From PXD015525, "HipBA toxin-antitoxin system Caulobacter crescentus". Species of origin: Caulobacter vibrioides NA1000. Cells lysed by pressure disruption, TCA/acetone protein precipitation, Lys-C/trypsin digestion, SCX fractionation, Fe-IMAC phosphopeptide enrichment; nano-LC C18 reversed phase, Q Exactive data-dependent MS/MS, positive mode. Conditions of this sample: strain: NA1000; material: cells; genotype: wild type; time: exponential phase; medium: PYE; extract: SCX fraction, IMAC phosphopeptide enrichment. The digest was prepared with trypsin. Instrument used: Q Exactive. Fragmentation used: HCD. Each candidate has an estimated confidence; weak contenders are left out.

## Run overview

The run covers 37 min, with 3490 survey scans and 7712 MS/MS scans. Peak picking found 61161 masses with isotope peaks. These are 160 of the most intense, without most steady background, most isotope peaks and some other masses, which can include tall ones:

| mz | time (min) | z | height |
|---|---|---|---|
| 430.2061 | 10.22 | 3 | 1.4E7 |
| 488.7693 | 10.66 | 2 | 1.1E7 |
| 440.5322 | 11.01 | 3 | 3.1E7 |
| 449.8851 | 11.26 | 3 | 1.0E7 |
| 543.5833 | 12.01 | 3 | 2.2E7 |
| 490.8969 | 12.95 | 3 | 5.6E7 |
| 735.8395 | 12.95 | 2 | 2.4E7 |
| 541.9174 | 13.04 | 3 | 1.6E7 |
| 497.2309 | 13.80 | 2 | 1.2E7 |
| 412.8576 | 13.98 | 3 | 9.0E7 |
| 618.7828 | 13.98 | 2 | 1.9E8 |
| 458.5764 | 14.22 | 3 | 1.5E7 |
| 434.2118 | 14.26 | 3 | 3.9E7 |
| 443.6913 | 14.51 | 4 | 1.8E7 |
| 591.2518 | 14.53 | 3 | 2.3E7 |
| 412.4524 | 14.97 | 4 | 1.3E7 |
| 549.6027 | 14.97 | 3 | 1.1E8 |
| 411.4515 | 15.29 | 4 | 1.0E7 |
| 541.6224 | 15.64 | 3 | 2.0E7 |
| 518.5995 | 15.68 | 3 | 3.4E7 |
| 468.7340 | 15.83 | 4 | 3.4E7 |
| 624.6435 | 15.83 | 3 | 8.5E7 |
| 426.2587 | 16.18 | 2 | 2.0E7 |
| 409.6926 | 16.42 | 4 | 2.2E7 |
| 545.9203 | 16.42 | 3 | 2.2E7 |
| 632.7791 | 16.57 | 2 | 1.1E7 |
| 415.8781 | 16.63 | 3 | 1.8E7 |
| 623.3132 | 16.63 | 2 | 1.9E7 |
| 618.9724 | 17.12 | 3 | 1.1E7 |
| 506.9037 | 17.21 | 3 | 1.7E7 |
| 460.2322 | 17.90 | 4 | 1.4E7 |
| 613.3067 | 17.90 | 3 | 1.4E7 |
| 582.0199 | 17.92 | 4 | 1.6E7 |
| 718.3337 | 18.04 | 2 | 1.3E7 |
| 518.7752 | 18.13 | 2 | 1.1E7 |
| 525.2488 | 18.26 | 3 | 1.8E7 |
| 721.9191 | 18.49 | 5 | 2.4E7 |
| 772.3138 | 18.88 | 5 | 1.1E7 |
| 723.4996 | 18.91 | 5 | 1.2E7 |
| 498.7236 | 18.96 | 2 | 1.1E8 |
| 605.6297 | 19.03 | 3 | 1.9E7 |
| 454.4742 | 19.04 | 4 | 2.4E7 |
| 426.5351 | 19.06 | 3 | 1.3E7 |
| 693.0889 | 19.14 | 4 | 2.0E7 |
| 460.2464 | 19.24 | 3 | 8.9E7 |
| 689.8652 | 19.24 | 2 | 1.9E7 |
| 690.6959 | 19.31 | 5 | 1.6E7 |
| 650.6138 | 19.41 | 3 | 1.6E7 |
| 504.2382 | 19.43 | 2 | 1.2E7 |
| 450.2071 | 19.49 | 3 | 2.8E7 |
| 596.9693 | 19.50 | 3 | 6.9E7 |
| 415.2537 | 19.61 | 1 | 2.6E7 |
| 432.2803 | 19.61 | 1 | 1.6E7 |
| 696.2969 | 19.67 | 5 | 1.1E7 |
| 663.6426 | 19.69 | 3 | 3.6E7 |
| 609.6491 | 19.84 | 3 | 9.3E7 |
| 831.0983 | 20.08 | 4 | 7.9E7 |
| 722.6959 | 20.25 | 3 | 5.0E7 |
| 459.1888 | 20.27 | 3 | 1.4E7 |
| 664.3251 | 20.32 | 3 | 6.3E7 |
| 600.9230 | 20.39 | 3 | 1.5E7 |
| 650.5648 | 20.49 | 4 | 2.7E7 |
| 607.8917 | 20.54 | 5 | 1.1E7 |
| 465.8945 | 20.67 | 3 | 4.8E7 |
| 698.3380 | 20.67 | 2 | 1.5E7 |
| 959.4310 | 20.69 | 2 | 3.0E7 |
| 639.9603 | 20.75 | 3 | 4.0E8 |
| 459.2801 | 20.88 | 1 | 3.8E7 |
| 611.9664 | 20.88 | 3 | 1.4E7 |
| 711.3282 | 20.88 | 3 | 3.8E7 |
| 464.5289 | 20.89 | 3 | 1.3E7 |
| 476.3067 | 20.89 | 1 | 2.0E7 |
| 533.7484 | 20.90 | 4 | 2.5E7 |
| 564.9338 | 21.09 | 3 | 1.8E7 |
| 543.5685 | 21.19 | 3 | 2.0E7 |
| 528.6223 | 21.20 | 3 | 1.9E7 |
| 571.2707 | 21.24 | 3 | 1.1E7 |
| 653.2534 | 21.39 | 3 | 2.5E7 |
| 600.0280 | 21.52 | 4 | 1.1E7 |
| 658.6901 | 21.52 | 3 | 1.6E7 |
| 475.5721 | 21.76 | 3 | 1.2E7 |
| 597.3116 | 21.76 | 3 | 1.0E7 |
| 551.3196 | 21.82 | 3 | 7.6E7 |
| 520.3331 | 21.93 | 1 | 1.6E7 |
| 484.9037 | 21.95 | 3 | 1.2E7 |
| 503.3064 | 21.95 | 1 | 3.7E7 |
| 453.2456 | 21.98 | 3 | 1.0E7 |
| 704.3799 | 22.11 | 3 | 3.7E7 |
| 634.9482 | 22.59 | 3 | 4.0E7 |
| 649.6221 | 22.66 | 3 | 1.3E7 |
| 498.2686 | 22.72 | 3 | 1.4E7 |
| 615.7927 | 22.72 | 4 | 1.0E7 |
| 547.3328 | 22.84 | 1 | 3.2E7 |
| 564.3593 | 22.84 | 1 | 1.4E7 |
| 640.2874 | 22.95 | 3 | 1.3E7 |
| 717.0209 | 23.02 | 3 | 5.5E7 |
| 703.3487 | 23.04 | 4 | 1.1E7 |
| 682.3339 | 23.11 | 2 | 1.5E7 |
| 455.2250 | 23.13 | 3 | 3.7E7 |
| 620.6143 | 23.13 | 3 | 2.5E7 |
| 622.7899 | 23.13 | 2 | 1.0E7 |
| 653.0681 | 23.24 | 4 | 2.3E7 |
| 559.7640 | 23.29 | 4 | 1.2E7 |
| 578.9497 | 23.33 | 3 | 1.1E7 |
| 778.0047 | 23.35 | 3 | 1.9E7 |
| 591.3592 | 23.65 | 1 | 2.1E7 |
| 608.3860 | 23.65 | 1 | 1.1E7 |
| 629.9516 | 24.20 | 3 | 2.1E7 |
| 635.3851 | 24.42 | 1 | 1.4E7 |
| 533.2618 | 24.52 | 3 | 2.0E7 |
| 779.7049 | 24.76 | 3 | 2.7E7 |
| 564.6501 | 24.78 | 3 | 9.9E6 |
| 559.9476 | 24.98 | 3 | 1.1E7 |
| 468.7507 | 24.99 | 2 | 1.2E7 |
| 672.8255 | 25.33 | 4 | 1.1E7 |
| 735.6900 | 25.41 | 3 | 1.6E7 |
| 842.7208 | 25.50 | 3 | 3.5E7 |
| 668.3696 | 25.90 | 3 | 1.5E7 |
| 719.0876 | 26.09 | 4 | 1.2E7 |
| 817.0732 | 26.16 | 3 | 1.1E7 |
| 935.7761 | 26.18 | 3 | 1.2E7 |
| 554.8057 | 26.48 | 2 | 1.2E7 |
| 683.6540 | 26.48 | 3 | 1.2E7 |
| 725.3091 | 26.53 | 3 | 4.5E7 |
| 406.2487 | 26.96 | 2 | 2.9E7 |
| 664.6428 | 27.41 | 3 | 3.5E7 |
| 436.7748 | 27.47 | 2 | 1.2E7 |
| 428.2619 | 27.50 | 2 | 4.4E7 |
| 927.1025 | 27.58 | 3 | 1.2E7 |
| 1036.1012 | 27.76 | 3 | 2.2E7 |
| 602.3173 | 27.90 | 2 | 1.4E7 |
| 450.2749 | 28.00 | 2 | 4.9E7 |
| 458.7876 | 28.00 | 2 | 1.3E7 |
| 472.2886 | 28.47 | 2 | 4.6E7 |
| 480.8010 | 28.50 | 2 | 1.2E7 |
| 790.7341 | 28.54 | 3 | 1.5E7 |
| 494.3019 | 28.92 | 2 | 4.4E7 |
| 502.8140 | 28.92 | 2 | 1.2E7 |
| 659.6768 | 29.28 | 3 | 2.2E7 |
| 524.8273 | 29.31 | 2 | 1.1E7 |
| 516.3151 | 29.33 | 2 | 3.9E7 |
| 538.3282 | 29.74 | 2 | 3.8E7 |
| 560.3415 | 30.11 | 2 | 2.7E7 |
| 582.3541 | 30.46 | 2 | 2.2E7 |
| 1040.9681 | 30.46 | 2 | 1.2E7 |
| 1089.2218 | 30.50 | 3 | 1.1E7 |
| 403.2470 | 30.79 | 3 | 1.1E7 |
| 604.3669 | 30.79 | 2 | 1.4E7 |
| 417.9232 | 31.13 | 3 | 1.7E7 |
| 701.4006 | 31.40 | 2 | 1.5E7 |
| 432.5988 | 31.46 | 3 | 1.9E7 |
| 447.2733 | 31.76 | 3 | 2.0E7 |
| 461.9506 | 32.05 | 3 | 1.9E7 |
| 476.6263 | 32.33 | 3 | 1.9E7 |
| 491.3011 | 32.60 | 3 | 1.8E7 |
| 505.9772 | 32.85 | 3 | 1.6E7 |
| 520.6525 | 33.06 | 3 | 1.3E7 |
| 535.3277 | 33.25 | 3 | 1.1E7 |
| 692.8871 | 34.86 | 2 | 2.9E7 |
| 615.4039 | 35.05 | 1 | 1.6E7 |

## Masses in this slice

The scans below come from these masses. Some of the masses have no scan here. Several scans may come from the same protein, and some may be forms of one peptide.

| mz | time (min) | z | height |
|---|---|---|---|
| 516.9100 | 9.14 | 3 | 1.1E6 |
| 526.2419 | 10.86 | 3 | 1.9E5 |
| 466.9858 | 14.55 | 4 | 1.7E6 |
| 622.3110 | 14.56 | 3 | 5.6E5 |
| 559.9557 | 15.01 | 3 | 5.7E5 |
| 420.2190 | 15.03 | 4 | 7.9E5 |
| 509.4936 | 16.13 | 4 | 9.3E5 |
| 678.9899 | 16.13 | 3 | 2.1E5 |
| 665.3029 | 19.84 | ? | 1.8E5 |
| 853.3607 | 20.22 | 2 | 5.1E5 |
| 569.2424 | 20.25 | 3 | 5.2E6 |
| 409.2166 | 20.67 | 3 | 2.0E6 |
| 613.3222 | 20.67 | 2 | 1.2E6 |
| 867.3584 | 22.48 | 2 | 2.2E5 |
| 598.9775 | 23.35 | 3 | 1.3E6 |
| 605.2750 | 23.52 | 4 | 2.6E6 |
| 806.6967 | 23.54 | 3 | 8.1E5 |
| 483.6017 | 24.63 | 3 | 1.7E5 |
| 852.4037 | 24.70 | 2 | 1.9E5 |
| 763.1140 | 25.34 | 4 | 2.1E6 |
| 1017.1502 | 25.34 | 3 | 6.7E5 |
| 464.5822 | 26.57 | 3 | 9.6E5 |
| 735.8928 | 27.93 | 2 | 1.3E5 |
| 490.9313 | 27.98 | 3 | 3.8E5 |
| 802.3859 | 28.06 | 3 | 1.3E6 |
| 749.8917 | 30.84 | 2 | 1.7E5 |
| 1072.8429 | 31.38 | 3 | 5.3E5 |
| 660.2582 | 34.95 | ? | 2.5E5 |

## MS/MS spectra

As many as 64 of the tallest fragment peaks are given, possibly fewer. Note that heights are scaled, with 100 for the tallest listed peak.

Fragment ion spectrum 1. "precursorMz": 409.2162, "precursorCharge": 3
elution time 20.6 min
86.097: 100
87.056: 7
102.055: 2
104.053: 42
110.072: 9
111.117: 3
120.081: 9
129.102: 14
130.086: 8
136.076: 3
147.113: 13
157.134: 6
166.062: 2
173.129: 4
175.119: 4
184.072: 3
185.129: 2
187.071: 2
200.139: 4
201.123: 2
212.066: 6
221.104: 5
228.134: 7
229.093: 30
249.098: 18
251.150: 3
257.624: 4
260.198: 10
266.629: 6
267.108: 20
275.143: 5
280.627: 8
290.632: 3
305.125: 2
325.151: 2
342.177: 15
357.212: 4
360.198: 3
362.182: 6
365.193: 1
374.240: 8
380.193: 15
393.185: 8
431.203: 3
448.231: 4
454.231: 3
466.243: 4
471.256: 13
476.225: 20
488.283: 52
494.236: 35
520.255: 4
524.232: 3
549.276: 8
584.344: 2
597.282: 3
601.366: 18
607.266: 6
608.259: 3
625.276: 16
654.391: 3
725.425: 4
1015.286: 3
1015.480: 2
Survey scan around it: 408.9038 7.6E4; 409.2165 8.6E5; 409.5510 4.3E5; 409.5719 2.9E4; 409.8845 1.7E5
Suggested sequence: EHLNMLNNLK (high)
Protein: Sec translocon accessory complex subunit YajC (CCNA_02071, A0A0H3CB17)
Fragment matches:
| m/z | ion |
|---|---|
| 86.097 | imm(L/I) |
| 87.056 | imm(N) |
| 102.055 | a1 |
| 104.053 | imm(M) |
| 110.072 | imm(H) |
| 129.102 | y1-H2O |
| 130.086 | y1-NH3 |
| 147.113 | y1 |
| 200.139 | int(LN-CO) |
| 228.134 | int(LN) |
| 229.093 | int(NN) |
| 249.098 | b2-H2O |
| 251.150 | int(HL) |
| 260.198 | y2 |
| 267.108 | b2 |
| 342.177 | int(LNN) |
| 357.212 | y3-NH3 |
| 362.182 | b3-H2O |
| 365.193 | int(HLN) |
| 374.240 | y3 |
| 380.193 | b3 |
| 466.243 | a4 |
| 471.256 | y4-NH3 |
| 476.225 | b4-H2O |
| 488.283 | y4 |
| 494.236 | b4 |
| 584.344 | y5-NH3 |
| 597.282 | a5 |
| 601.366 | y5 |
| 607.266 | b5-H2O |
| 625.276 | b5 |

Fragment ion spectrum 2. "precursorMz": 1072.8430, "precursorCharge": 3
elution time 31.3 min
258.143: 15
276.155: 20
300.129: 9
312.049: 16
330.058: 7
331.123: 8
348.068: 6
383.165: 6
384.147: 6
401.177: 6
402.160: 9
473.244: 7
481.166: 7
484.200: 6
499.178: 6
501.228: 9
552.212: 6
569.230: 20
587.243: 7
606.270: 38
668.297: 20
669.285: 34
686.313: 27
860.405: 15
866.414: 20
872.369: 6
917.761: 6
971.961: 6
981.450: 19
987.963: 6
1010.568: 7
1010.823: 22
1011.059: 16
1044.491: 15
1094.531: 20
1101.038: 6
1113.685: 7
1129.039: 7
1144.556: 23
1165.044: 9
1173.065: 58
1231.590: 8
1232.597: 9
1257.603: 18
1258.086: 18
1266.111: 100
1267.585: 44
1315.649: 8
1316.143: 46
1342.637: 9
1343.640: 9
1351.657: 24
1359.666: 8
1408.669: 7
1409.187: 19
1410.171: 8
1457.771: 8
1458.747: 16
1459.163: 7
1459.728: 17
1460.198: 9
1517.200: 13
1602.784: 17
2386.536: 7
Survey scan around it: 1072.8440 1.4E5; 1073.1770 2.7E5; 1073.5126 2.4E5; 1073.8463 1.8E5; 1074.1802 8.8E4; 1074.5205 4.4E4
Suggested sequence: GQNTDAVWGSILENEGSVQHLDFLSQDEK (high)
Protein: Ribonucleoside-diphosphate reductase (CCNA_03607, A0A0H3CC10)
Fragment matches:
| m/z | ion |
|---|---|
| 258.143 | y2-H2O |
| 276.155 | y2 |
| 300.129 | b3 |
| 331.123 | int(NTD) |
| 383.165 | b4-H2O |
| 384.147 | b4-NH3 |
| 401.177 | b4 |
| 402.160 | int(NTDA) |
| 499.178 | b5-NH3 |
| 501.228 | y4-H2O |
| 569.230 | b6-H2O |
| 587.243 | b6 |
| 606.270 | y5 |
| 668.297 | b7-H2O |
| 669.285 | b7-NH3 |
| 686.313 | b7 |
| 866.414 | y7 |
| 981.450 | y8 |
| 987.963 | y17(2+) |
| 1044.491 | y18(2+) |
| 1094.531 | y9 |
| 1101.038 | y19(2+) |
| 1144.556 | y20(2+) |
| 1173.065 | y21(2+) |
| 1231.590 | y10 |
| 1232.597 | y10 13C |
| 1257.603 | y22-NH3(2+) |
| 1266.111 | y22(2+) |
| 1315.649 | y23(2+) |
| 1342.637 | y11-NH3 |
| 1343.640 | y11-NH3 13C |
| 1359.666 | y11 |
| 1408.669 | y25(2+) |
| 1458.747 | y12 |
| 1602.784 | y14 |

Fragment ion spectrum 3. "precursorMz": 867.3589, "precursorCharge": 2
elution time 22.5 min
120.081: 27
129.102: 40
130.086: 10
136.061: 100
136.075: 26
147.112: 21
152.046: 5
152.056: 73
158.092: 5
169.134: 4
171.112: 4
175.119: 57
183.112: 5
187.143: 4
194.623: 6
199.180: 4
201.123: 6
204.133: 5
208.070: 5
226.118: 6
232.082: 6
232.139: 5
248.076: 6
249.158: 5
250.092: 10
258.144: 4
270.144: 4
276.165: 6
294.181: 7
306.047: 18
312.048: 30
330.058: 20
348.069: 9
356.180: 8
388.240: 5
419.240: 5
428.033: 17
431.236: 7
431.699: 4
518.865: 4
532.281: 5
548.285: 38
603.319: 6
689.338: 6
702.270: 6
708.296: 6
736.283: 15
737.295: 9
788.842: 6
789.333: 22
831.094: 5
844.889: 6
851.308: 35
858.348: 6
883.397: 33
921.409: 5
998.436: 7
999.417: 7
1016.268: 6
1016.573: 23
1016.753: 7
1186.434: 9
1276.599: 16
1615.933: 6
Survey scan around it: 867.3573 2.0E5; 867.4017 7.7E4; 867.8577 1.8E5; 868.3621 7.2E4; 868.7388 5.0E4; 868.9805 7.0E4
Suggested sequence: [Formyl]-ESGRYDDYGDEMLR (very low)
Protein: Proline--tRNA ligase (proS, B8GWT1), if the peptide is right
Fragment matches:
| m/z | ion |
|---|---|
| 136.075 | imm(Y) |
| 158.092 | y1-NH3 |
| 175.119 | y1 |
| 419.240 | y3 |
| 548.285 | y4 |
| 708.296 | y11-NH3(2+) |
| 736.283 | b6 |
| 788.842 | y13(2+) |
| 851.308 | b7 |
| 858.348 | prec-H2O(2+) |
| 883.397 | y7 |
| 998.436 | y8 |
| 1186.434 | b10 |

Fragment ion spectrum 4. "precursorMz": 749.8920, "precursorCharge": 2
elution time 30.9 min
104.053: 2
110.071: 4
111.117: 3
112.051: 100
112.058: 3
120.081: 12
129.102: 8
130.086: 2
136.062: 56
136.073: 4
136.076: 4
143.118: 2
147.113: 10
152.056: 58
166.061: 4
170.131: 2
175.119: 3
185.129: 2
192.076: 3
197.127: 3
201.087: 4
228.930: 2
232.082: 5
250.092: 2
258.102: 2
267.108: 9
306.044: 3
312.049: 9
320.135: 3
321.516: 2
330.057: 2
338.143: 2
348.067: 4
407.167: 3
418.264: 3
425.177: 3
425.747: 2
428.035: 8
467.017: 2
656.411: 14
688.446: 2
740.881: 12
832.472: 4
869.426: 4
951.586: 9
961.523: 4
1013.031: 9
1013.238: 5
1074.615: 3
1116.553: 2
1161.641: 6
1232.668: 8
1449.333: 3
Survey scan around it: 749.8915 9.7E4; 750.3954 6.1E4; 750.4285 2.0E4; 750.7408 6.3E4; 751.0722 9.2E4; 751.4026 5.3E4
Suggested sequence: [Formyl]-HTASLESVLDGLTK (fairly high)
Protein: Proline--tRNA ligase (proS, B8GWT1)
Fragment matches:
| m/z | ion |
|---|---|
| 110.071 | imm(H) |
| 129.102 | y1-H2O |
| 130.086 | y1-NH3 |
| 147.113 | y1 |
| 166.061 | b1 |
| 267.108 | b2 |
| 320.135 | b3-H2O |
| 338.143 | b3 |
| 407.167 | b4-H2O |
| 418.264 | y4 |
| 425.177 | b4 |
| 740.881 | prec-H2O(2+) |
| 832.472 | y8 |
| 961.523 | y9 |
| 1074.615 | y10 |
| 1161.641 | y11 |
| 1232.668 | y12 |

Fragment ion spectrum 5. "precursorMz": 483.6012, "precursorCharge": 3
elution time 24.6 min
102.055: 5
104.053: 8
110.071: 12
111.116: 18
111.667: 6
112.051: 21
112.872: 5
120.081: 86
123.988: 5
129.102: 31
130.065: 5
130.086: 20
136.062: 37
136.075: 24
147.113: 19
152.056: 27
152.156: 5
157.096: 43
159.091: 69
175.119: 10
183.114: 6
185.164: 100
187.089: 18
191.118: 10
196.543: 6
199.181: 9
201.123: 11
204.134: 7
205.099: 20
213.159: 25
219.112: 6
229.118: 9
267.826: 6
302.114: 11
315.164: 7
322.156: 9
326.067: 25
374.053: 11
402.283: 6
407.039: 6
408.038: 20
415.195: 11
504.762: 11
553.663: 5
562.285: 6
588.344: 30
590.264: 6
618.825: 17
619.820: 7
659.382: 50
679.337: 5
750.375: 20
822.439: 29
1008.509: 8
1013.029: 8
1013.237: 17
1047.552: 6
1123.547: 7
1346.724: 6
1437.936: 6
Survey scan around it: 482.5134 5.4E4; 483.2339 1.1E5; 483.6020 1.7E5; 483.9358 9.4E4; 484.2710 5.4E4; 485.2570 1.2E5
Suggested sequence: VILDWYAGEVRK (high)
Protein: Phosphoenolpyruvate carboxylase (ppc, Q9A871)
Fragment matches:
| m/z | ion |
|---|---|
| 102.055 | imm(E) |
| 129.102 | y1-H2O |
| 130.086 | y1-NH3 |
| 136.075 | imm(Y) |
| 147.113 | y1 |
| 159.091 | imm(W) |
| 185.164 | a2 |
| 201.123 | int(LD-CO) |
| 213.159 | b2 |
| 229.118 | int(LD) |
| 302.114 | int(DW) |
| 402.283 | y3 |
| 415.195 | int(LDW) |
| 504.762 | y8(2+) |
| 562.285 | y9(2+) |
| 588.344 | y5 |
| 618.825 | y10(2+) |
| 659.382 | y6 |
| 822.439 | y7 |
| 1008.509 | y8 |
| 1123.547 | y9 |

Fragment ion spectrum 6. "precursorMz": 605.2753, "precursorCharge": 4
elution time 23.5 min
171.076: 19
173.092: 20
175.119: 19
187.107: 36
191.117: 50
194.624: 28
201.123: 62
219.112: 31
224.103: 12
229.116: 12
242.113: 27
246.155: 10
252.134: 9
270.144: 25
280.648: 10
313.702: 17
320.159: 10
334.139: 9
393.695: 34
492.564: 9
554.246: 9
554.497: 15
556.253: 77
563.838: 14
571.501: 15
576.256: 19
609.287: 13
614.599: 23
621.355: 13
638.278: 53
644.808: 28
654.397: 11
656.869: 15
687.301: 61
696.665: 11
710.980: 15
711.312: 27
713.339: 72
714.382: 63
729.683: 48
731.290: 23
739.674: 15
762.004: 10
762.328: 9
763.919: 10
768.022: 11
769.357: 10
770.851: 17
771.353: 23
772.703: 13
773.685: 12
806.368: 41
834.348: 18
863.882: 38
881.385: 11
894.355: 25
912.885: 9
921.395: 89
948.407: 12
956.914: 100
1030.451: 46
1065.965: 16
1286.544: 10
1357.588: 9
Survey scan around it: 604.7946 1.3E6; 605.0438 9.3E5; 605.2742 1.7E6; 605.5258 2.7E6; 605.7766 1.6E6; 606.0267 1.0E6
Suggested sequence: VSTAFADDADHAQRVYDYMSR (high)
Protein: Ribonucleoside-diphosphate reductase (CCNA_03607, A0A0H3CC10)
Fragment matches:
| m/z | ion |
|---|---|
| 173.092 | int(TA) |
| 175.119 | y1 |
| 187.107 | b2 |
| 191.117 | int(AF-CO) |
| 219.112 | int(AF) |
| 270.144 | b3-H2O |
| 320.159 | int(TAF) |
| 334.139 | int(FAD) |
| 556.253 | y4 |
| 576.256 | y14(3+) |
| 609.287 | y9(2+) |
| 614.599 | y15(3+) |
| 638.278 | y16(3+) |
| 644.808 | y10(2+) |
| 687.301 | y17(3+) |
| 710.980 | y18(3+) |
| 711.312 | y18(3+) 13C |
| 713.339 | y11(2+) |
| 770.851 | y12(2+) |
| 771.353 | y12(2+) 13C |
| 806.368 | y13(2+) |
| 834.348 | y6 |
| 863.882 | y14(2+) |
| 912.885 | y15-NH3(2+) |
| 921.395 | y15(2+) |
| 948.407 | y16-NH3(2+) |
| 956.914 | y16(2+) |
| 1030.451 | y17(2+) |
| 1065.965 | y18(2+) |

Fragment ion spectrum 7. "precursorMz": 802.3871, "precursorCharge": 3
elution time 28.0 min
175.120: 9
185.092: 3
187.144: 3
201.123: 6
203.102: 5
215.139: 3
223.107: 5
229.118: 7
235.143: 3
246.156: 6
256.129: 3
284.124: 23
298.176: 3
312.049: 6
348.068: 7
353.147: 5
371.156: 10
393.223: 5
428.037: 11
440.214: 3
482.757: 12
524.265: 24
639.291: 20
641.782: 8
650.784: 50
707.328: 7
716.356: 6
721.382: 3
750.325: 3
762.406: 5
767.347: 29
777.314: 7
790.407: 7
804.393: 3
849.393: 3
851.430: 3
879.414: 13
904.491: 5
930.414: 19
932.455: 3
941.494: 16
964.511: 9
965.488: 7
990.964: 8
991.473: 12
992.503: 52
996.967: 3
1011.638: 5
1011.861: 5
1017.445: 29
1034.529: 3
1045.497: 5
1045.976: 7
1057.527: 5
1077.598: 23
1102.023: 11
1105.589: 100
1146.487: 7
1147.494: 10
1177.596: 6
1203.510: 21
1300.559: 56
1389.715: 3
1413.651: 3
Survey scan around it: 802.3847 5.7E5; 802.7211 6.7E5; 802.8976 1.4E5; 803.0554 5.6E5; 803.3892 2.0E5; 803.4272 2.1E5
Suggested sequence: TTLEDRYLLPGESYQDMFAR (high)
Protein: Ribonucleoside-diphosphate reductase (CCNA_03607, A0A0H3CC10)
Fragment matches:
| m/z | ion |
|---|---|
| 175.120 | y1 |
| 185.092 | b2-H2O |
| 187.144 | int(TL-CO) |
| 203.102 | b2 |
| 215.139 | int(TL) |
| 246.156 | y2 |
| 284.124 | int(PGE) |
| 298.176 | b3-H2O |
| 371.156 | int(PGES) |
| 393.223 | y3 |
| 440.214 | b7(2+) |
| 524.265 | y4 |
| 639.291 | y5 |
| 641.782 | y11-H2O(2+) |
| 650.784 | y11(2+) |
| 707.328 | y12(2+) |
| 716.356 | b6 |
| 750.325 | y6-NH3 |
| 767.347 | y6 |
| 851.430 | a7 |
| 879.414 | b7 |
| 930.414 | y7 |
| 964.511 | a8 |
| 992.503 | b8 |
| 1017.445 | y8 |
| 1077.598 | a9 |
| 1102.023 | y18(2+) |
| 1105.589 | b9 |
| 1146.487 | y9 |
| 1147.494 | y9 13C |
| 1203.510 | y10 |
| 1300.559 | y11 |
| 1413.651 | y12 |

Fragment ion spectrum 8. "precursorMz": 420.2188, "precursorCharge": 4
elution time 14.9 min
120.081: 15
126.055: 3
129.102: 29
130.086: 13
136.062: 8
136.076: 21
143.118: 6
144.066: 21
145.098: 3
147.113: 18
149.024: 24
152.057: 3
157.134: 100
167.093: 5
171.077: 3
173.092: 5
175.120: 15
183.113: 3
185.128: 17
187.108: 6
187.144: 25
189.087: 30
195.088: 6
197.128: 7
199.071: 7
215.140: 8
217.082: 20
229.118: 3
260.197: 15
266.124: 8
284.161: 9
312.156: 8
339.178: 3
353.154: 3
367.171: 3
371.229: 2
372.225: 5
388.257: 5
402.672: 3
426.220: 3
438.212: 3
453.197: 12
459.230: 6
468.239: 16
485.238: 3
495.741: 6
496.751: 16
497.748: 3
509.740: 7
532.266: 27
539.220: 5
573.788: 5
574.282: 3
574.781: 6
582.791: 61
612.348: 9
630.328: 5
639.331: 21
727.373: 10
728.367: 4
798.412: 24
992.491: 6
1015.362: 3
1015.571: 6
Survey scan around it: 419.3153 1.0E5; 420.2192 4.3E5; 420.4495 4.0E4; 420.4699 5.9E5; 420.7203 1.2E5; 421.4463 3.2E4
Suggested sequence: AIDTITAGHADSHQLK (high)
Protein: Amino acid transporter (CCNA_00435, A0A0H3C3Q5)
Fragment matches:
| m/z | ion |
|---|---|
| 129.102 | y1-H2O |
| 130.086 | y1-NH3 |
| 145.098 | int(TA-CO) |
| 147.113 | y1 |
| 157.134 | a2 |
| 167.093 | int(GH-CO) |
| 173.092 | int(TA) |
| 185.128 | b2 |
| 187.144 | int(TI-CO) |
| 189.087 | int(DT-CO) |
| 195.088 | int(GH) |
| 197.128 | int(TI-H2O) |
| 199.071 | int(DT-H2O) |
| 215.140 | int(TI) |
| 217.082 | int(DT) |
| 229.118 | int(ID) |
| 260.197 | y2 |
| 266.124 | int(HQ) |
| 353.154 | int(SHQ) |
| 367.171 | int(TAGH) |
| 371.229 | y3-NH3 |
| 388.257 | y3 |
| 459.230 | y8-H2O(2+) |
| 468.239 | y8(2+) |
| 496.751 | y9(2+) |
| 532.266 | y10(2+) |
| 573.788 | y11-H2O(2+) |
| 574.282 | y11-NH3(2+) |
| 582.791 | y11(2+) |
| 612.348 | y5 |
| 630.328 | y12-H2O(2+) |
| 639.331 | y12(2+) |
| 727.373 | y6 |
| 798.412 | y7 |
| 992.491 | y9 |

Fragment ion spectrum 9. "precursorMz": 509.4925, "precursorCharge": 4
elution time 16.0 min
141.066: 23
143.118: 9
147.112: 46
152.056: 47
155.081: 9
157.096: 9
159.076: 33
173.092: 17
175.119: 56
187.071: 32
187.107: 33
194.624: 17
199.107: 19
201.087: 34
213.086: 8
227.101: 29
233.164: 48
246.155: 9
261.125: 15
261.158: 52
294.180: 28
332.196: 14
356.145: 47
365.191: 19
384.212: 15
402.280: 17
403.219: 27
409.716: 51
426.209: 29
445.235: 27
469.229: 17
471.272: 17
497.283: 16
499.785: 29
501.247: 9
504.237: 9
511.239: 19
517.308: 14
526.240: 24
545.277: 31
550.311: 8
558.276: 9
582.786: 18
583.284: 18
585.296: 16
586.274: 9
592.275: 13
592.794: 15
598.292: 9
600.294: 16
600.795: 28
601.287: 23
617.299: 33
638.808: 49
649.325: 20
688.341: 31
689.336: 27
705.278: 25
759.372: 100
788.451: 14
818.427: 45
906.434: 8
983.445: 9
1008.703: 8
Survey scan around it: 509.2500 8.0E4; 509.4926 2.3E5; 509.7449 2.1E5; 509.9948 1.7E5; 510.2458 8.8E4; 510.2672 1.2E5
Suggested sequence: GEYPEEIQAEAPSHHVNK (fairly high)
Protein: Uncharacterized protein (CCNA_00111, A0A0H3C3T1)
Fragment matches:
| m/z | ion |
|---|---|
| 147.112 | y1 |
| 159.076 | a2 |
| 187.071 | b2 |
| 261.158 | y2 |
| 356.145 | int(PEE) |
| 409.716 | y7(2+) |
| 445.235 | y8(2+) |
| 469.229 | int(PEEI) |
| 497.283 | y4 |
| 501.247 | y9-NH3(2+) |
| 545.277 | y10(2+) |
| 558.276 | int(PSHHV) |
| 592.275 | b16(3+) |
| 600.294 | y11-H2O(2+) |
| 600.795 | y11-NH3(2+) |
| 705.278 | b6 |
| 818.427 | y7 |

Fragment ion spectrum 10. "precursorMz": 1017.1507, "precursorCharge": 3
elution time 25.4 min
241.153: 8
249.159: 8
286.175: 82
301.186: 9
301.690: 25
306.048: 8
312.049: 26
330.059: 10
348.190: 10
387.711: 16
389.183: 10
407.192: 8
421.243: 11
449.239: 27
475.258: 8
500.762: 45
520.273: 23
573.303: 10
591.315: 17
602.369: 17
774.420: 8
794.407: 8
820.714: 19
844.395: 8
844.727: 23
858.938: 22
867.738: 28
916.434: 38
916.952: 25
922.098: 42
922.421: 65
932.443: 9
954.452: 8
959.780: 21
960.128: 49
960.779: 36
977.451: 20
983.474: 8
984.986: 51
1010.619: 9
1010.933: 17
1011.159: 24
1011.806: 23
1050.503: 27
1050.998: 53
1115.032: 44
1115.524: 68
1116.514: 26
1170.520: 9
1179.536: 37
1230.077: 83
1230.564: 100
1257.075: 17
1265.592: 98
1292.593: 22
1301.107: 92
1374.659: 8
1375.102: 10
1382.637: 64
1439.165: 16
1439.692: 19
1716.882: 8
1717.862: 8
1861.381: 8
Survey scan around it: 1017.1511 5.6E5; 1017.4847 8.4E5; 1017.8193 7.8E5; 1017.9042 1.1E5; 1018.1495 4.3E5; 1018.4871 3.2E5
Suggested sequence: TALYAATEEMHDEAAFNALPEGDRLSAR (high)
Protein: Proline--tRNA ligase (proS, B8GWT1)
Fragment matches:
| m/z | ion |
|---|---|
| 286.175 | b3 |
| 301.690 | y5(2+) |
| 348.190 | int(ALY) |
| 387.711 | y7(2+) |
| 407.192 | int(YAAT) |
| 421.243 | a4 |
| 449.239 | b4 |
| 500.762 | y9(2+) |
| 520.273 | b5 |
| 573.303 | b6-H2O |
| 591.315 | b6 |
| 602.369 | y5 |
| 774.420 | y7 |
| 794.407 | y15(2+) |
| 858.938 | y16(2+) |
| 916.434 | y17(2+) |
| 932.443 | b9-H2O |
| 983.474 | y9-NH3 |
| 984.986 | y18(2+) |
| 1011.159 | prec-H2O(3+) |
| 1050.503 | y19(2+) |
| 1050.998 | y19(2+) 13C |
| 1115.032 | y20(2+) |
| 1115.524 | y20(2+) 13C |
| 1170.520 | y21-H2O(2+) |
| 1179.536 | y21(2+) |
| 1230.077 | y22(2+) |
| 1257.075 | y23-NH3(2+) |
| 1265.592 | y23(2+) |
| 1292.593 | y24-NH3(2+) |
| 1301.107 | y24(2+) |
| 1382.637 | y25(2+) |
| 1439.165 | y26(2+) |
| 1716.882 | y16 |

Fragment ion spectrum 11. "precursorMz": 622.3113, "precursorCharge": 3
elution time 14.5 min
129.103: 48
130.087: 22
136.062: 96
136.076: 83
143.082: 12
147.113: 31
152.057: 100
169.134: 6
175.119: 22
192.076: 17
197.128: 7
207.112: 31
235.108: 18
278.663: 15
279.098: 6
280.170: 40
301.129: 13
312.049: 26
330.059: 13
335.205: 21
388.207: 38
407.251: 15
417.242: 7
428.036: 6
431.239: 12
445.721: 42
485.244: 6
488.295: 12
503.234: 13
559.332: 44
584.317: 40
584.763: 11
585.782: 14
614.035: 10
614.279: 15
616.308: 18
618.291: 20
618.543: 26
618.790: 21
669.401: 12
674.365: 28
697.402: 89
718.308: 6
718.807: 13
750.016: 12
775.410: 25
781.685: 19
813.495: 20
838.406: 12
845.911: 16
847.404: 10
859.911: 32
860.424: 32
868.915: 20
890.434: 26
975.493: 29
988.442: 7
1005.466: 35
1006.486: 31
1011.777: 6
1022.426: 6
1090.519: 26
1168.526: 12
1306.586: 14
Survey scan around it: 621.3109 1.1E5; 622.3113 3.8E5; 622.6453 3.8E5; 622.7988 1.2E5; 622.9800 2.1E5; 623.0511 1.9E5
Suggested sequence: AAGREVLYDDTDARGGAK (high)
Protein: Proline--tRNA ligase (proS, B8GWT1)
Fragment matches:
| m/z | ion |
|---|---|
| 129.103 | y1-H2O |
| 130.087 | y1-NH3 |
| 136.076 | imm(Y) |
| 143.082 | b2 |
| 147.113 | y1 |
| 279.098 | int(YD) |
| 280.170 | y6(2+) |
| 388.207 | y8(2+) |
| 445.721 | y9(2+) |
| 485.244 | b5 |
| 488.295 | y5 |
| 503.234 | y10(2+) |
| 559.332 | y6 |
| 584.317 | b6 |
| 584.763 | y11(2+) |
| 616.308 | prec-H2O(3+) |
| 669.401 | a7 |
| 674.365 | y7 |
| 697.402 | b7 |
| 775.410 | y8 |
| 859.911 | b17(2+) |
| 890.434 | y9 |
| 975.493 | b9 |
| 988.442 | y10-NH3 |
| 1005.466 | y10 |
| 1090.519 | b10 |
| 1168.526 | y11 |
| 1306.586 | b12 |

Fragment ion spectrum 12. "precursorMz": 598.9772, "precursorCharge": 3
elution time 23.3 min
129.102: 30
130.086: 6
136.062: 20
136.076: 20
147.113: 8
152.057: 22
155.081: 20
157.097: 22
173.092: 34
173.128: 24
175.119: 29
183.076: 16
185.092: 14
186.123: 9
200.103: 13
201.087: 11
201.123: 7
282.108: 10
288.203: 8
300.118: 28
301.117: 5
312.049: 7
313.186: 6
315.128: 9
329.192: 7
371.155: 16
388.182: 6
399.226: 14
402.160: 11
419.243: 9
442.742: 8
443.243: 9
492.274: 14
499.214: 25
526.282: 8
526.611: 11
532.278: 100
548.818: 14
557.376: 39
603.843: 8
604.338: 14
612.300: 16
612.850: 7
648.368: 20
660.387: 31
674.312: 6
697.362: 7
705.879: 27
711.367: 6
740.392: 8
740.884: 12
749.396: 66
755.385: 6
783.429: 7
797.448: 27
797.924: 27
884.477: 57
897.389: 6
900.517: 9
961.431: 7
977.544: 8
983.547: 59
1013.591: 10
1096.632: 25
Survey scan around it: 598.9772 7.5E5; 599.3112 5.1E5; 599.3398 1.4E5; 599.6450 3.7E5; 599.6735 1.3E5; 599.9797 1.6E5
Suggested sequence: EAPSDAQIVSHQLMLR (high)
Protein: Proline--tRNA ligase (proS, B8GWT1)
Fragment matches:
| m/z | ion |
|---|---|
| 157.097 | int(PS-CO) |
| 173.092 | a2 |
| 175.119 | y1 |
| 183.076 | b2-H2O |
| 185.092 | int(PS) |
| 200.103 | int(AQ) |
| 201.087 | b2 |
| 282.108 | int(PSD-H2O) |
| 288.203 | y2 |
| 300.118 | int(PSD) |
| 313.186 | int(AQI) |
| 315.128 | int(DAQ) |
| 371.155 | int(APSD) |
| 399.226 | y6(2+) |
| 402.160 | int(SDAQ) |
| 419.243 | y3 |
| 442.742 | y7(2+) |
| 443.243 | y7(2+) 13C |
| 492.274 | y8(2+) |
| 499.214 | int(PSDAQ) |
| 548.818 | y9(2+) |
| 603.843 | y10-H2O(2+) |
| 604.338 | y10-NH3(2+) |
| 612.300 | int(PSDAQI) |
| 612.850 | y10(2+) |
| 648.368 | y11(2+) |
| 660.387 | y5 |
| 697.362 | y12-NH3(2+) |
| 705.879 | y12(2+) |
| 740.392 | y13-H2O(2+) |
| 740.884 | y13-NH3(2+) |
| 749.396 | y13(2+) |
| 797.448 | y6 |
| 797.924 | y14(2+) |
| 884.477 | y7 |
| 983.547 | y8 |
| 1096.632 | y9 |

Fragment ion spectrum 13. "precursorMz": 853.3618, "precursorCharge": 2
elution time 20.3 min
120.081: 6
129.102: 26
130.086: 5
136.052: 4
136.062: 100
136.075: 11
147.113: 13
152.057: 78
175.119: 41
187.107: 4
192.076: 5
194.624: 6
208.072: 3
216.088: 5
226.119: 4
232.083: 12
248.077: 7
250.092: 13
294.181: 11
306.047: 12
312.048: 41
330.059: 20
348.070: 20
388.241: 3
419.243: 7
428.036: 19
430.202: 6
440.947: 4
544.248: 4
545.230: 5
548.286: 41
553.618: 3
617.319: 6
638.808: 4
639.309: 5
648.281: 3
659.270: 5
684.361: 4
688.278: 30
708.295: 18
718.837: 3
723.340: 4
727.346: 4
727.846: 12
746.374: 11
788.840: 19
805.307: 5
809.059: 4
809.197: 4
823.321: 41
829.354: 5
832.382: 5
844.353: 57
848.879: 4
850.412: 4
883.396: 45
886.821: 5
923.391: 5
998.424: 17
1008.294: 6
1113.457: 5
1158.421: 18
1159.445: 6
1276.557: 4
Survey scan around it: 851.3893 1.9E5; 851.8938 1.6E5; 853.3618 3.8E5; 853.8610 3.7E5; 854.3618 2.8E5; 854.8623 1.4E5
Suggested sequence: ESGRYDDYGDEMLR (high)
Protein: Proline--tRNA ligase (proS, B8GWT1)
Fragment matches:
| m/z | ion |
|---|---|
| 136.075 | imm(Y) |
| 175.119 | y1 |
| 419.243 | y3 |
| 430.202 | b4 |
| 548.286 | y4 |
| 708.295 | b6 |
| 788.840 | y13(2+) |
| 805.307 | b7-H2O |
| 823.321 | b7 |
| 844.353 | prec-H2O(2+) |
| 883.396 | y7 |
| 998.424 | y8 |
| 1113.457 | y9 |

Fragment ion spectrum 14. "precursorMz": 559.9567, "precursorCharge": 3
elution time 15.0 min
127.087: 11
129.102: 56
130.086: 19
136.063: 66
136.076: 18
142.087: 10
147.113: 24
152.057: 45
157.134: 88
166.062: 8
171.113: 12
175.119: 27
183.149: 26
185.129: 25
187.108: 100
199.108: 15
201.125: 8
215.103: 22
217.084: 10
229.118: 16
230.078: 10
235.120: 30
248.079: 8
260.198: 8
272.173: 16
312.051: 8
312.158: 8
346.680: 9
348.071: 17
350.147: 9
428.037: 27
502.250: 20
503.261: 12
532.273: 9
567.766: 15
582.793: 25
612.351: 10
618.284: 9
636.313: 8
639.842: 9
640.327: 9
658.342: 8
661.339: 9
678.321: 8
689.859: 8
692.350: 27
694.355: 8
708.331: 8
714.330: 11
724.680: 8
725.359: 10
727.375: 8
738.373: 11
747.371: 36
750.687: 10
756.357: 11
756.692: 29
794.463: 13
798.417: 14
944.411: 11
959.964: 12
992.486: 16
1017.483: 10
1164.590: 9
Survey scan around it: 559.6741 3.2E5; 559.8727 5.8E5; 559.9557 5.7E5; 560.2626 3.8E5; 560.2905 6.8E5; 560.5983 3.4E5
The same neutral mass as scan 8, in a different charge state and at about the same time. Recurring here: scan 8's y1, y2, y5, y6, y7, y9, y10(2+) and y11(2+).
Suggested sequence: AIDTITAGHADSHQLK (high)
Protein: Amino acid transporter (CCNA_00435, A0A0H3C3Q5)
Fragment matches:
| m/z | ion |
|---|---|
| 129.102 | y1-H2O |
| 130.086 | y1-NH3 |
| 147.113 | y1 |
| 157.134 | a2 |
| 185.129 | b2 |
| 260.198 | y2 |
| 532.273 | y10(2+) |
| 582.793 | y11(2+) |
| 612.351 | y5 |
| 689.859 | y13(2+) |
| 727.375 | y6 |
| 738.373 | y14-H2O(2+) |
| 747.371 | y14(2+) |
| 798.417 | y7 |
| 992.486 | y9 |
| 1164.590 | y11 |

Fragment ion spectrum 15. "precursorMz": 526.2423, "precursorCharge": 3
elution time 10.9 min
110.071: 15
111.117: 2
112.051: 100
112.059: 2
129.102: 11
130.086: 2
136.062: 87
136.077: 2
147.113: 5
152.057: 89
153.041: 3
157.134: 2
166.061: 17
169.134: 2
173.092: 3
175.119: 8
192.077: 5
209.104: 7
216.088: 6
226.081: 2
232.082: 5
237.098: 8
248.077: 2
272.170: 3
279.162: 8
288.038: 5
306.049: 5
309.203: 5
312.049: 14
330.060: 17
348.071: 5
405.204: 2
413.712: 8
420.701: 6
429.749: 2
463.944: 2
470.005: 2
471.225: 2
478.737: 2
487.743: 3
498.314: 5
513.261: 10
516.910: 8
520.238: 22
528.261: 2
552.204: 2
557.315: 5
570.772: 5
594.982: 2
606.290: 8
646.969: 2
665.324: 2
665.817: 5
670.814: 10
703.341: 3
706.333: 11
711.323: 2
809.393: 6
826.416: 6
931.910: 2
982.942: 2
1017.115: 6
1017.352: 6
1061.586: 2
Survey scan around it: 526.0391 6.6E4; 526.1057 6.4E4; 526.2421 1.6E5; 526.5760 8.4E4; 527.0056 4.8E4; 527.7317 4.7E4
Suggested sequence: [Formyl]-HAEADAQPGDERPR (fairly high)
Protein: Phosphoenolpyruvate carboxylase (ppc, Q9A871)
Fragment matches:
| m/z | ion |
|---|---|
| 110.071 | imm(H) |
| 166.061 | b1 |
| 175.119 | y1 |
| 209.104 | a2 |
| 237.098 | b2 |
| 272.170 | y2 |
| 279.162 | y4(2+) |
| 413.712 | y7(2+) |
| 471.225 | y13(3+) |
| 513.261 | y9(2+) |
| 520.238 | prec-H2O(3+) |
| 552.204 | b5 |
| 557.315 | y4 |
| 570.772 | y10(2+) |
| 606.290 | y11(2+) |
| 670.814 | y12(2+) |
| 706.333 | y13(2+) |
| 809.393 | y7-NH3 |
| 826.416 | y7 |

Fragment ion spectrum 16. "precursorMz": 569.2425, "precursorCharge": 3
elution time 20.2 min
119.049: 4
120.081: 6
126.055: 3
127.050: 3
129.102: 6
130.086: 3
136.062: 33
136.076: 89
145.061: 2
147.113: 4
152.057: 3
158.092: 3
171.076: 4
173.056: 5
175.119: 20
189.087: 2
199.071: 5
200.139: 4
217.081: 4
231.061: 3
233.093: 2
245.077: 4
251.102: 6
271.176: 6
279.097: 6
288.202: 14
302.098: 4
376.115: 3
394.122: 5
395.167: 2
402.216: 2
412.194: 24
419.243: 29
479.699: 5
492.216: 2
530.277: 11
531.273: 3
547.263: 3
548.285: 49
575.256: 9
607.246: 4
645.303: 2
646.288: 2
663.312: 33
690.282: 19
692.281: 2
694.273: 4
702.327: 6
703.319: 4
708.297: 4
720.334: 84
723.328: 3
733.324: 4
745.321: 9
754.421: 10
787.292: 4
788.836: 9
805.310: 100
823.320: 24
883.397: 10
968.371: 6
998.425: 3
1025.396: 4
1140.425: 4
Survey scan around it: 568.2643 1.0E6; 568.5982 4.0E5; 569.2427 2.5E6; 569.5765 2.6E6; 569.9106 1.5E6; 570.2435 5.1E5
Same neutral mass as scan 13, in a different charge state and at about the same time. Shared peaks include scan 13's b6, b7, y1, y3, y4, y7, y8 and y13(2+).
Suggested sequence: ESGRYDDYGDEMLR (high)
Protein: Proline--tRNA ligase (proS, B8GWT1)
Fragment matches:
| m/z | ion |
|---|---|
| 127.050 | int(SG-H2O) |
| 136.076 | imm(Y) |
| 145.061 | int(SG) |
| 158.092 | y1-NH3 |
| 173.056 | int(GD) |
| 175.119 | y1 |
| 189.087 | a2 |
| 199.071 | b2-H2O |
| 217.081 | b2 |
| 231.061 | int(DD) |
| 245.077 | int(DE) |
| 251.102 | int(YD-CO) |
| 271.176 | y2-NH3 |
| 279.097 | int(YD) |
| 288.202 | y2 |
| 302.098 | int(GDE) |
| 376.115 | int(DEM) |
| 394.122 | int(YDD) |
| 402.216 | y3-NH3 |
| 412.194 | b4-H2O |
| 419.243 | y3 |
| 492.216 | int(GRYD) |
| 530.277 | y4-H2O |
| 548.285 | y4 |
| 575.256 | b5-H2O |
| 645.303 | y5-H2O |
| 646.288 | y5-NH3 |
| 663.312 | y5 |
| 690.282 | b6-H2O |
| 702.327 | y6-H2O |
| 708.297 | b6 |
| 720.334 | y6 |
| 745.321 | y12(2+) |
| 788.836 | y13(2+) |
| 805.310 | b7-H2O |
| 823.320 | b7 |
| 883.397 | y7 |
| 968.371 | b8-H2O |
| 998.425 | y8 |
| 1025.396 | b9-H2O |
| 1140.425 | b10-H2O |

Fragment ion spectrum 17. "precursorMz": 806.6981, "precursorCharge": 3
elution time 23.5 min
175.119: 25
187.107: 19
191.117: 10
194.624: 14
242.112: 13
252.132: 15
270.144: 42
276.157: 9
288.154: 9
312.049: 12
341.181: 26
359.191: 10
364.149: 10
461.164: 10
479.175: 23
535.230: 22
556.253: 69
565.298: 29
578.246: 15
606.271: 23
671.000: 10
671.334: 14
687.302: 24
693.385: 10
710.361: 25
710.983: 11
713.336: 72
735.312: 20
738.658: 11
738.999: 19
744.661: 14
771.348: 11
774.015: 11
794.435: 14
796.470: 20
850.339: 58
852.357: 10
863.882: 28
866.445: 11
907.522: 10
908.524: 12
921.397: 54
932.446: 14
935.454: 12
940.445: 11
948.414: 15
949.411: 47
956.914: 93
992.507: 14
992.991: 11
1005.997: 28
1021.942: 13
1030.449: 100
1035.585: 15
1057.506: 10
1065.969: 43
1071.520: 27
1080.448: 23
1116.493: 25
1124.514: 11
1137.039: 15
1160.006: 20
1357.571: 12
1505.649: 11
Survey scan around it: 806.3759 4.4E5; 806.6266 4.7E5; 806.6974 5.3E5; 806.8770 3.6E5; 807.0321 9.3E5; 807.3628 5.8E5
The same neutral mass as scan 6, at another charge and at about the same time. Shared peaks include scan 6's y4, y11(2+), y14(2+), y15(2+), y16(2+), y17(2+), y18(2+) and y18(3+).
Suggested sequence: VSTAFADDADHAQRVYDYMSR (high)
Protein: Ribonucleoside-diphosphate reductase (CCNA_03607, A0A0H3CC10)
Fragment matches:
| m/z | ion |
|---|---|
| 175.119 | y1 |
| 187.107 | b2 |
| 270.144 | b3-H2O |
| 288.154 | b3 |
| 341.181 | b4-H2O |
| 359.191 | b4 |
| 556.253 | y4 |
| 710.983 | y18(3+) |
| 713.336 | y11(2+) |
| 744.661 | y19(3+) |
| 863.882 | y14(2+) |
| 921.397 | y15(2+) |
| 956.914 | y16(2+) |
| 1021.942 | y17-NH3(2+) |
| 1030.449 | y17(2+) |
| 1065.969 | y18(2+) |
| 1116.493 | y19(2+) |
| 1160.006 | y20(2+) |

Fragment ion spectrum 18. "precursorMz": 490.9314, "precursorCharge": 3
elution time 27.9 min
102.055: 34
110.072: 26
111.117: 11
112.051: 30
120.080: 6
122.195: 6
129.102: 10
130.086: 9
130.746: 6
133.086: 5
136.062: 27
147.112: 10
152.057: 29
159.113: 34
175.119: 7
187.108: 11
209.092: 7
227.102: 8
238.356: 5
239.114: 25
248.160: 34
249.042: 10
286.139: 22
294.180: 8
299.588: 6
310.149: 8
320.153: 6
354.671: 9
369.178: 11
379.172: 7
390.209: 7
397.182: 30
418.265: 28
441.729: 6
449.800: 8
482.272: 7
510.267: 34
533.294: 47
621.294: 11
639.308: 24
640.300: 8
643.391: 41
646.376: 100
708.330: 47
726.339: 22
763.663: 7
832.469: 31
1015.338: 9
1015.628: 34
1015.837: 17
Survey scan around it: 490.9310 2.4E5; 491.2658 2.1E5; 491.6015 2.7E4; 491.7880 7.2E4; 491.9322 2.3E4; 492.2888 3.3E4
Relative to scan 4, this peptide measures about 28.00 Da lighter. Recurring here: scan 4's y1, y4 and y8. Shifted by that mass: scan 4's b2 to 239.114, b3 to 310.149, b4 to 397.182.
Suggested sequence: HTASLESVLDGLTK (high)
Protein: Proline--tRNA ligase (proS, B8GWT1)
Fragment matches:
| m/z | ion |
|---|---|
| 102.055 | imm(E) |
| 110.072 | imm(H) |
| 129.102 | y1-H2O |
| 130.086 | y1-NH3 |
| 147.112 | y1 |
| 159.113 | int(SV-CO) |
| 187.108 | int(SV) |
| 239.114 | b2 |
| 248.160 | y2 |
| 286.139 | int(LDG) |
| 310.149 | b3 |
| 354.671 | b7-H2O(2+) |
| 379.172 | b4-H2O |
| 397.182 | b4 |
| 418.265 | y4 |
| 482.272 | a5 |
| 510.267 | b5 |
| 533.294 | y5 |
| 621.294 | b6-H2O |
| 639.308 | b6 |
| 646.376 | y6 |
| 708.330 | b7-H2O |
| 726.339 | b7 |
| 832.469 | y8 |

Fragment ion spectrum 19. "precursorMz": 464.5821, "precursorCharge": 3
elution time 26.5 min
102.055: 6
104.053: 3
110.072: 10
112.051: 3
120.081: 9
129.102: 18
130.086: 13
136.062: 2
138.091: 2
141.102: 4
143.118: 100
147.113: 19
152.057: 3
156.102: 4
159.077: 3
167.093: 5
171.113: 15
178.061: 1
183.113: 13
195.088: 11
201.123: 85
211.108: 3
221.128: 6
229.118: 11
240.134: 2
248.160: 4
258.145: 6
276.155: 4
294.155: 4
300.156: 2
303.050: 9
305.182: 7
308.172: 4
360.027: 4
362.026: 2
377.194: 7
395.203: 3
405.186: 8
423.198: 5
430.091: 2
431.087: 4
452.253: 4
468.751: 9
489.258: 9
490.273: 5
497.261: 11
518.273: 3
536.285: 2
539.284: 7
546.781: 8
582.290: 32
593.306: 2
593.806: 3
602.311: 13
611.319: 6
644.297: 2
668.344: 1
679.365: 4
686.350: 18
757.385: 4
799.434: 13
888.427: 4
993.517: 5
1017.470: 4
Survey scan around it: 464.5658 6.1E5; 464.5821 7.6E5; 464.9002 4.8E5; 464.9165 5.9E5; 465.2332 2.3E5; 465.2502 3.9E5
Suggested sequence: GIEVGHIFSFGTK (high)
Protein: Proline--tRNA ligase (proS, B8GWT1)
Fragment matches:
| m/z | ion |
|---|---|
| 102.055 | imm(E) |
| 110.072 | imm(H) |
| 120.081 | imm(F) |
| 129.102 | y1-H2O |
| 130.086 | y1-NH3 |
| 143.118 | a2 |
| 147.113 | y1 |
| 159.077 | int(GT) |
| 167.093 | int(GH-CO) |
| 171.113 | b2 |
| 195.088 | int(GH) |
| 201.123 | int(EV-CO) |
| 211.108 | int(EV-H2O) |
| 229.118 | int(EV) |
| 248.160 | y2 |
| 294.155 | int(VGH) |
| 300.156 | b3 |
| 305.182 | y3 |
| 308.172 | int(GHI) |
| 423.198 | int(EVGH) |
| 452.253 | y4 |
| 468.751 | y8(2+) |
| 497.261 | y9(2+) |
| 539.284 | y5 |
| 593.306 | b6 |
| 602.311 | y11-H2O(2+) |
| 611.319 | y11(2+) |
| 668.344 | y6-H2O |
| 686.350 | y6 |
| 799.434 | y7 |
| 993.517 | y9 |

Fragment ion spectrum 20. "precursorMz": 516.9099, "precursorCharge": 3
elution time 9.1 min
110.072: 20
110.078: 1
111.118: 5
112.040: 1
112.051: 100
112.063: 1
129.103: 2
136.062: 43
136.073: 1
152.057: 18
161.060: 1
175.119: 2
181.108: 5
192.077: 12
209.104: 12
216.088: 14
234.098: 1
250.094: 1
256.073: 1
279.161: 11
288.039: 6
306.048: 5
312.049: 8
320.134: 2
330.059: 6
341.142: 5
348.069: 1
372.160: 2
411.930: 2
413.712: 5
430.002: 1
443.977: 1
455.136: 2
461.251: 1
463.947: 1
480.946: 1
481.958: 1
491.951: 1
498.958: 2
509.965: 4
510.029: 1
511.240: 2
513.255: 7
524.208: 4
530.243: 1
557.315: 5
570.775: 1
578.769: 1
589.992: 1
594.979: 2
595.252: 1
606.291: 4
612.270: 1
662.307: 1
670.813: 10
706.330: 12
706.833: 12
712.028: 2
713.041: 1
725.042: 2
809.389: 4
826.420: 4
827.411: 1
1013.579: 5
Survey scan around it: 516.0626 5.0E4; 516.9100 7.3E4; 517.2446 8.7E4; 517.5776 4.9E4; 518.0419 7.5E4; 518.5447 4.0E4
Relative to scan 15, this peptide measures about 28.00 Da lighter. The peaks in common include scan 15's y4(2+), y7, y7(2+), y9(2+), y10(2+), y11(2+), y12(2+) and y13(2+). Moved by the same mass: scan 15's b2 to 209.104, b5 to 524.208.
Suggested sequence: HAEADAQPGDERPR (high)
Protein: Phosphoenolpyruvate carboxylase (ppc, Q9A871)
Fragment matches:
| m/z | ion |
|---|---|
| 110.072 | imm(H) |
| 175.119 | y1 |
| 181.108 | a2 |
| 209.104 | b2 |
| 279.161 | y4(2+) |
| 320.134 | b3-H2O |
| 413.712 | y7(2+) |
| 511.240 | prec-NH3(3+) |
| 513.255 | y9(2+) |
| 524.208 | b5 |
| 557.315 | y4 |
| 570.775 | y10(2+) |
| 595.252 | b6 |
| 606.291 | y11(2+) |
| 662.307 | y12-NH3(2+) |
| 670.813 | y12(2+) |
| 706.330 | y13(2+) |
| 706.833 | y13(2+) 13C |
| 809.389 | y7-NH3 |
| 826.420 | y7 |

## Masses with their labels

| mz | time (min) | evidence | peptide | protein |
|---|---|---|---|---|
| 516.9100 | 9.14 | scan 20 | HAEADAQPGDERPR | ppc |
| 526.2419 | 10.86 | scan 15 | [Formyl]-HAEADAQPGDERPR | ppc |
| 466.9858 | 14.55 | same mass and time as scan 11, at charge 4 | AAGREVLYDDTDARGGAK | proS |
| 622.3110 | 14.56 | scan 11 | AAGREVLYDDTDARGGAK | proS |
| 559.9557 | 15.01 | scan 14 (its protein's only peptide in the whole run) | AIDTITAGHADSHQLK | Amino acid transporter (A0A0H3C3Q5) (rests on one peptide) |
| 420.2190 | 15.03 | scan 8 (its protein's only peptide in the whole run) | AIDTITAGHADSHQLK | Amino acid transporter (A0A0H3C3Q5) (rests on one peptide) |
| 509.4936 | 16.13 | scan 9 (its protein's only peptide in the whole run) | GEYPEEIQAEAPSHHVNK | Uncharacterized protein (A0A0H3C3T1) (rests on one peptide) |
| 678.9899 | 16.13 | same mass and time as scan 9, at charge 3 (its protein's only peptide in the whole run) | GEYPEEIQAEAPSHHVNK | Uncharacterized protein (A0A0H3C3T1) (rests on one peptide) |
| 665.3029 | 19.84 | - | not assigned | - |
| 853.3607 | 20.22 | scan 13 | ESGRYDDYGDEMLR | proS |
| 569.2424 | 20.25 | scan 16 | ESGRYDDYGDEMLR | proS |
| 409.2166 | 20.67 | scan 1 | EHLNMLNNLK | Sec translocon accessory complex subunit YajC (A0A0H3CB17) |
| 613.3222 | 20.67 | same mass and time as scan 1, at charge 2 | EHLNMLNNLK | Sec translocon accessory complex subunit YajC (A0A0H3CB17) |
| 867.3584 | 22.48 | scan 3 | [Formyl]-ESGRYDDYGDEMLR (only a guess) | proS, if the peptide is right |
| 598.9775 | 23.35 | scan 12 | EAPSDAQIVSHQLMLR | proS |
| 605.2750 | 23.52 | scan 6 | VSTAFADDADHAQRVYDYMSR | Ribonucleoside-diphosphate reductase (A0A0H3CC10) |
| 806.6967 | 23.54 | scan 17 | VSTAFADDADHAQRVYDYMSR | Ribonucleoside-diphosphate reductase (A0A0H3CC10) |
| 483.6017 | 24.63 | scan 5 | VILDWYAGEVRK | ppc |
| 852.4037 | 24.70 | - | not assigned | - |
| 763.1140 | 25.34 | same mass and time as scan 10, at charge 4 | TALYAATEEMHDEAAFNALPEGDRLSAR | proS |
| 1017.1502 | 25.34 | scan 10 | TALYAATEEMHDEAAFNALPEGDRLSAR | proS |
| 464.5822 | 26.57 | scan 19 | GIEVGHIFSFGTK | proS |
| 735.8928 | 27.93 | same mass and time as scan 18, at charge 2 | HTASLESVLDGLTK | proS |
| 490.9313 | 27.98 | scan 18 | HTASLESVLDGLTK | proS |
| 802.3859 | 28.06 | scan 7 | TTLEDRYLLPGESYQDMFAR | Ribonucleoside-diphosphate reductase (A0A0H3CC10) |
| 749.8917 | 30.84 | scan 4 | [Formyl]-HTASLESVLDGLTK | proS |
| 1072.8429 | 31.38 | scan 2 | GQNTDAVWGSILENEGSVQHLDFLSQDEK | Ribonucleoside-diphosphate reductase (A0A0H3CC10) |
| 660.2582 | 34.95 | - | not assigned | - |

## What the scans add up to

- Scans 2, 6, 7 and 17: 3 peptides of Ribonucleoside-diphosphate reductase (CCNA_03607, A0A0H3CC10). These scans cover residues 52-92 and 498-526 of its 627 residues.
- Scans 4, 10, 11, 12, 13, 16, 18 and 19: 6 peptides of Proline--tRNA ligase (proS, B8GWT1). These scans cover residues 13-28, 82-95, 252-292, 373-390 and 426-439 of its 443 residues. Scan 3 may belong here too.
- Scans 5, 15 and 20: 2 peptides of Phosphoenolpyruvate carboxylase (ppc, Q9A871). These scans cover residues 103-116 and 281-292 of its 909 residues.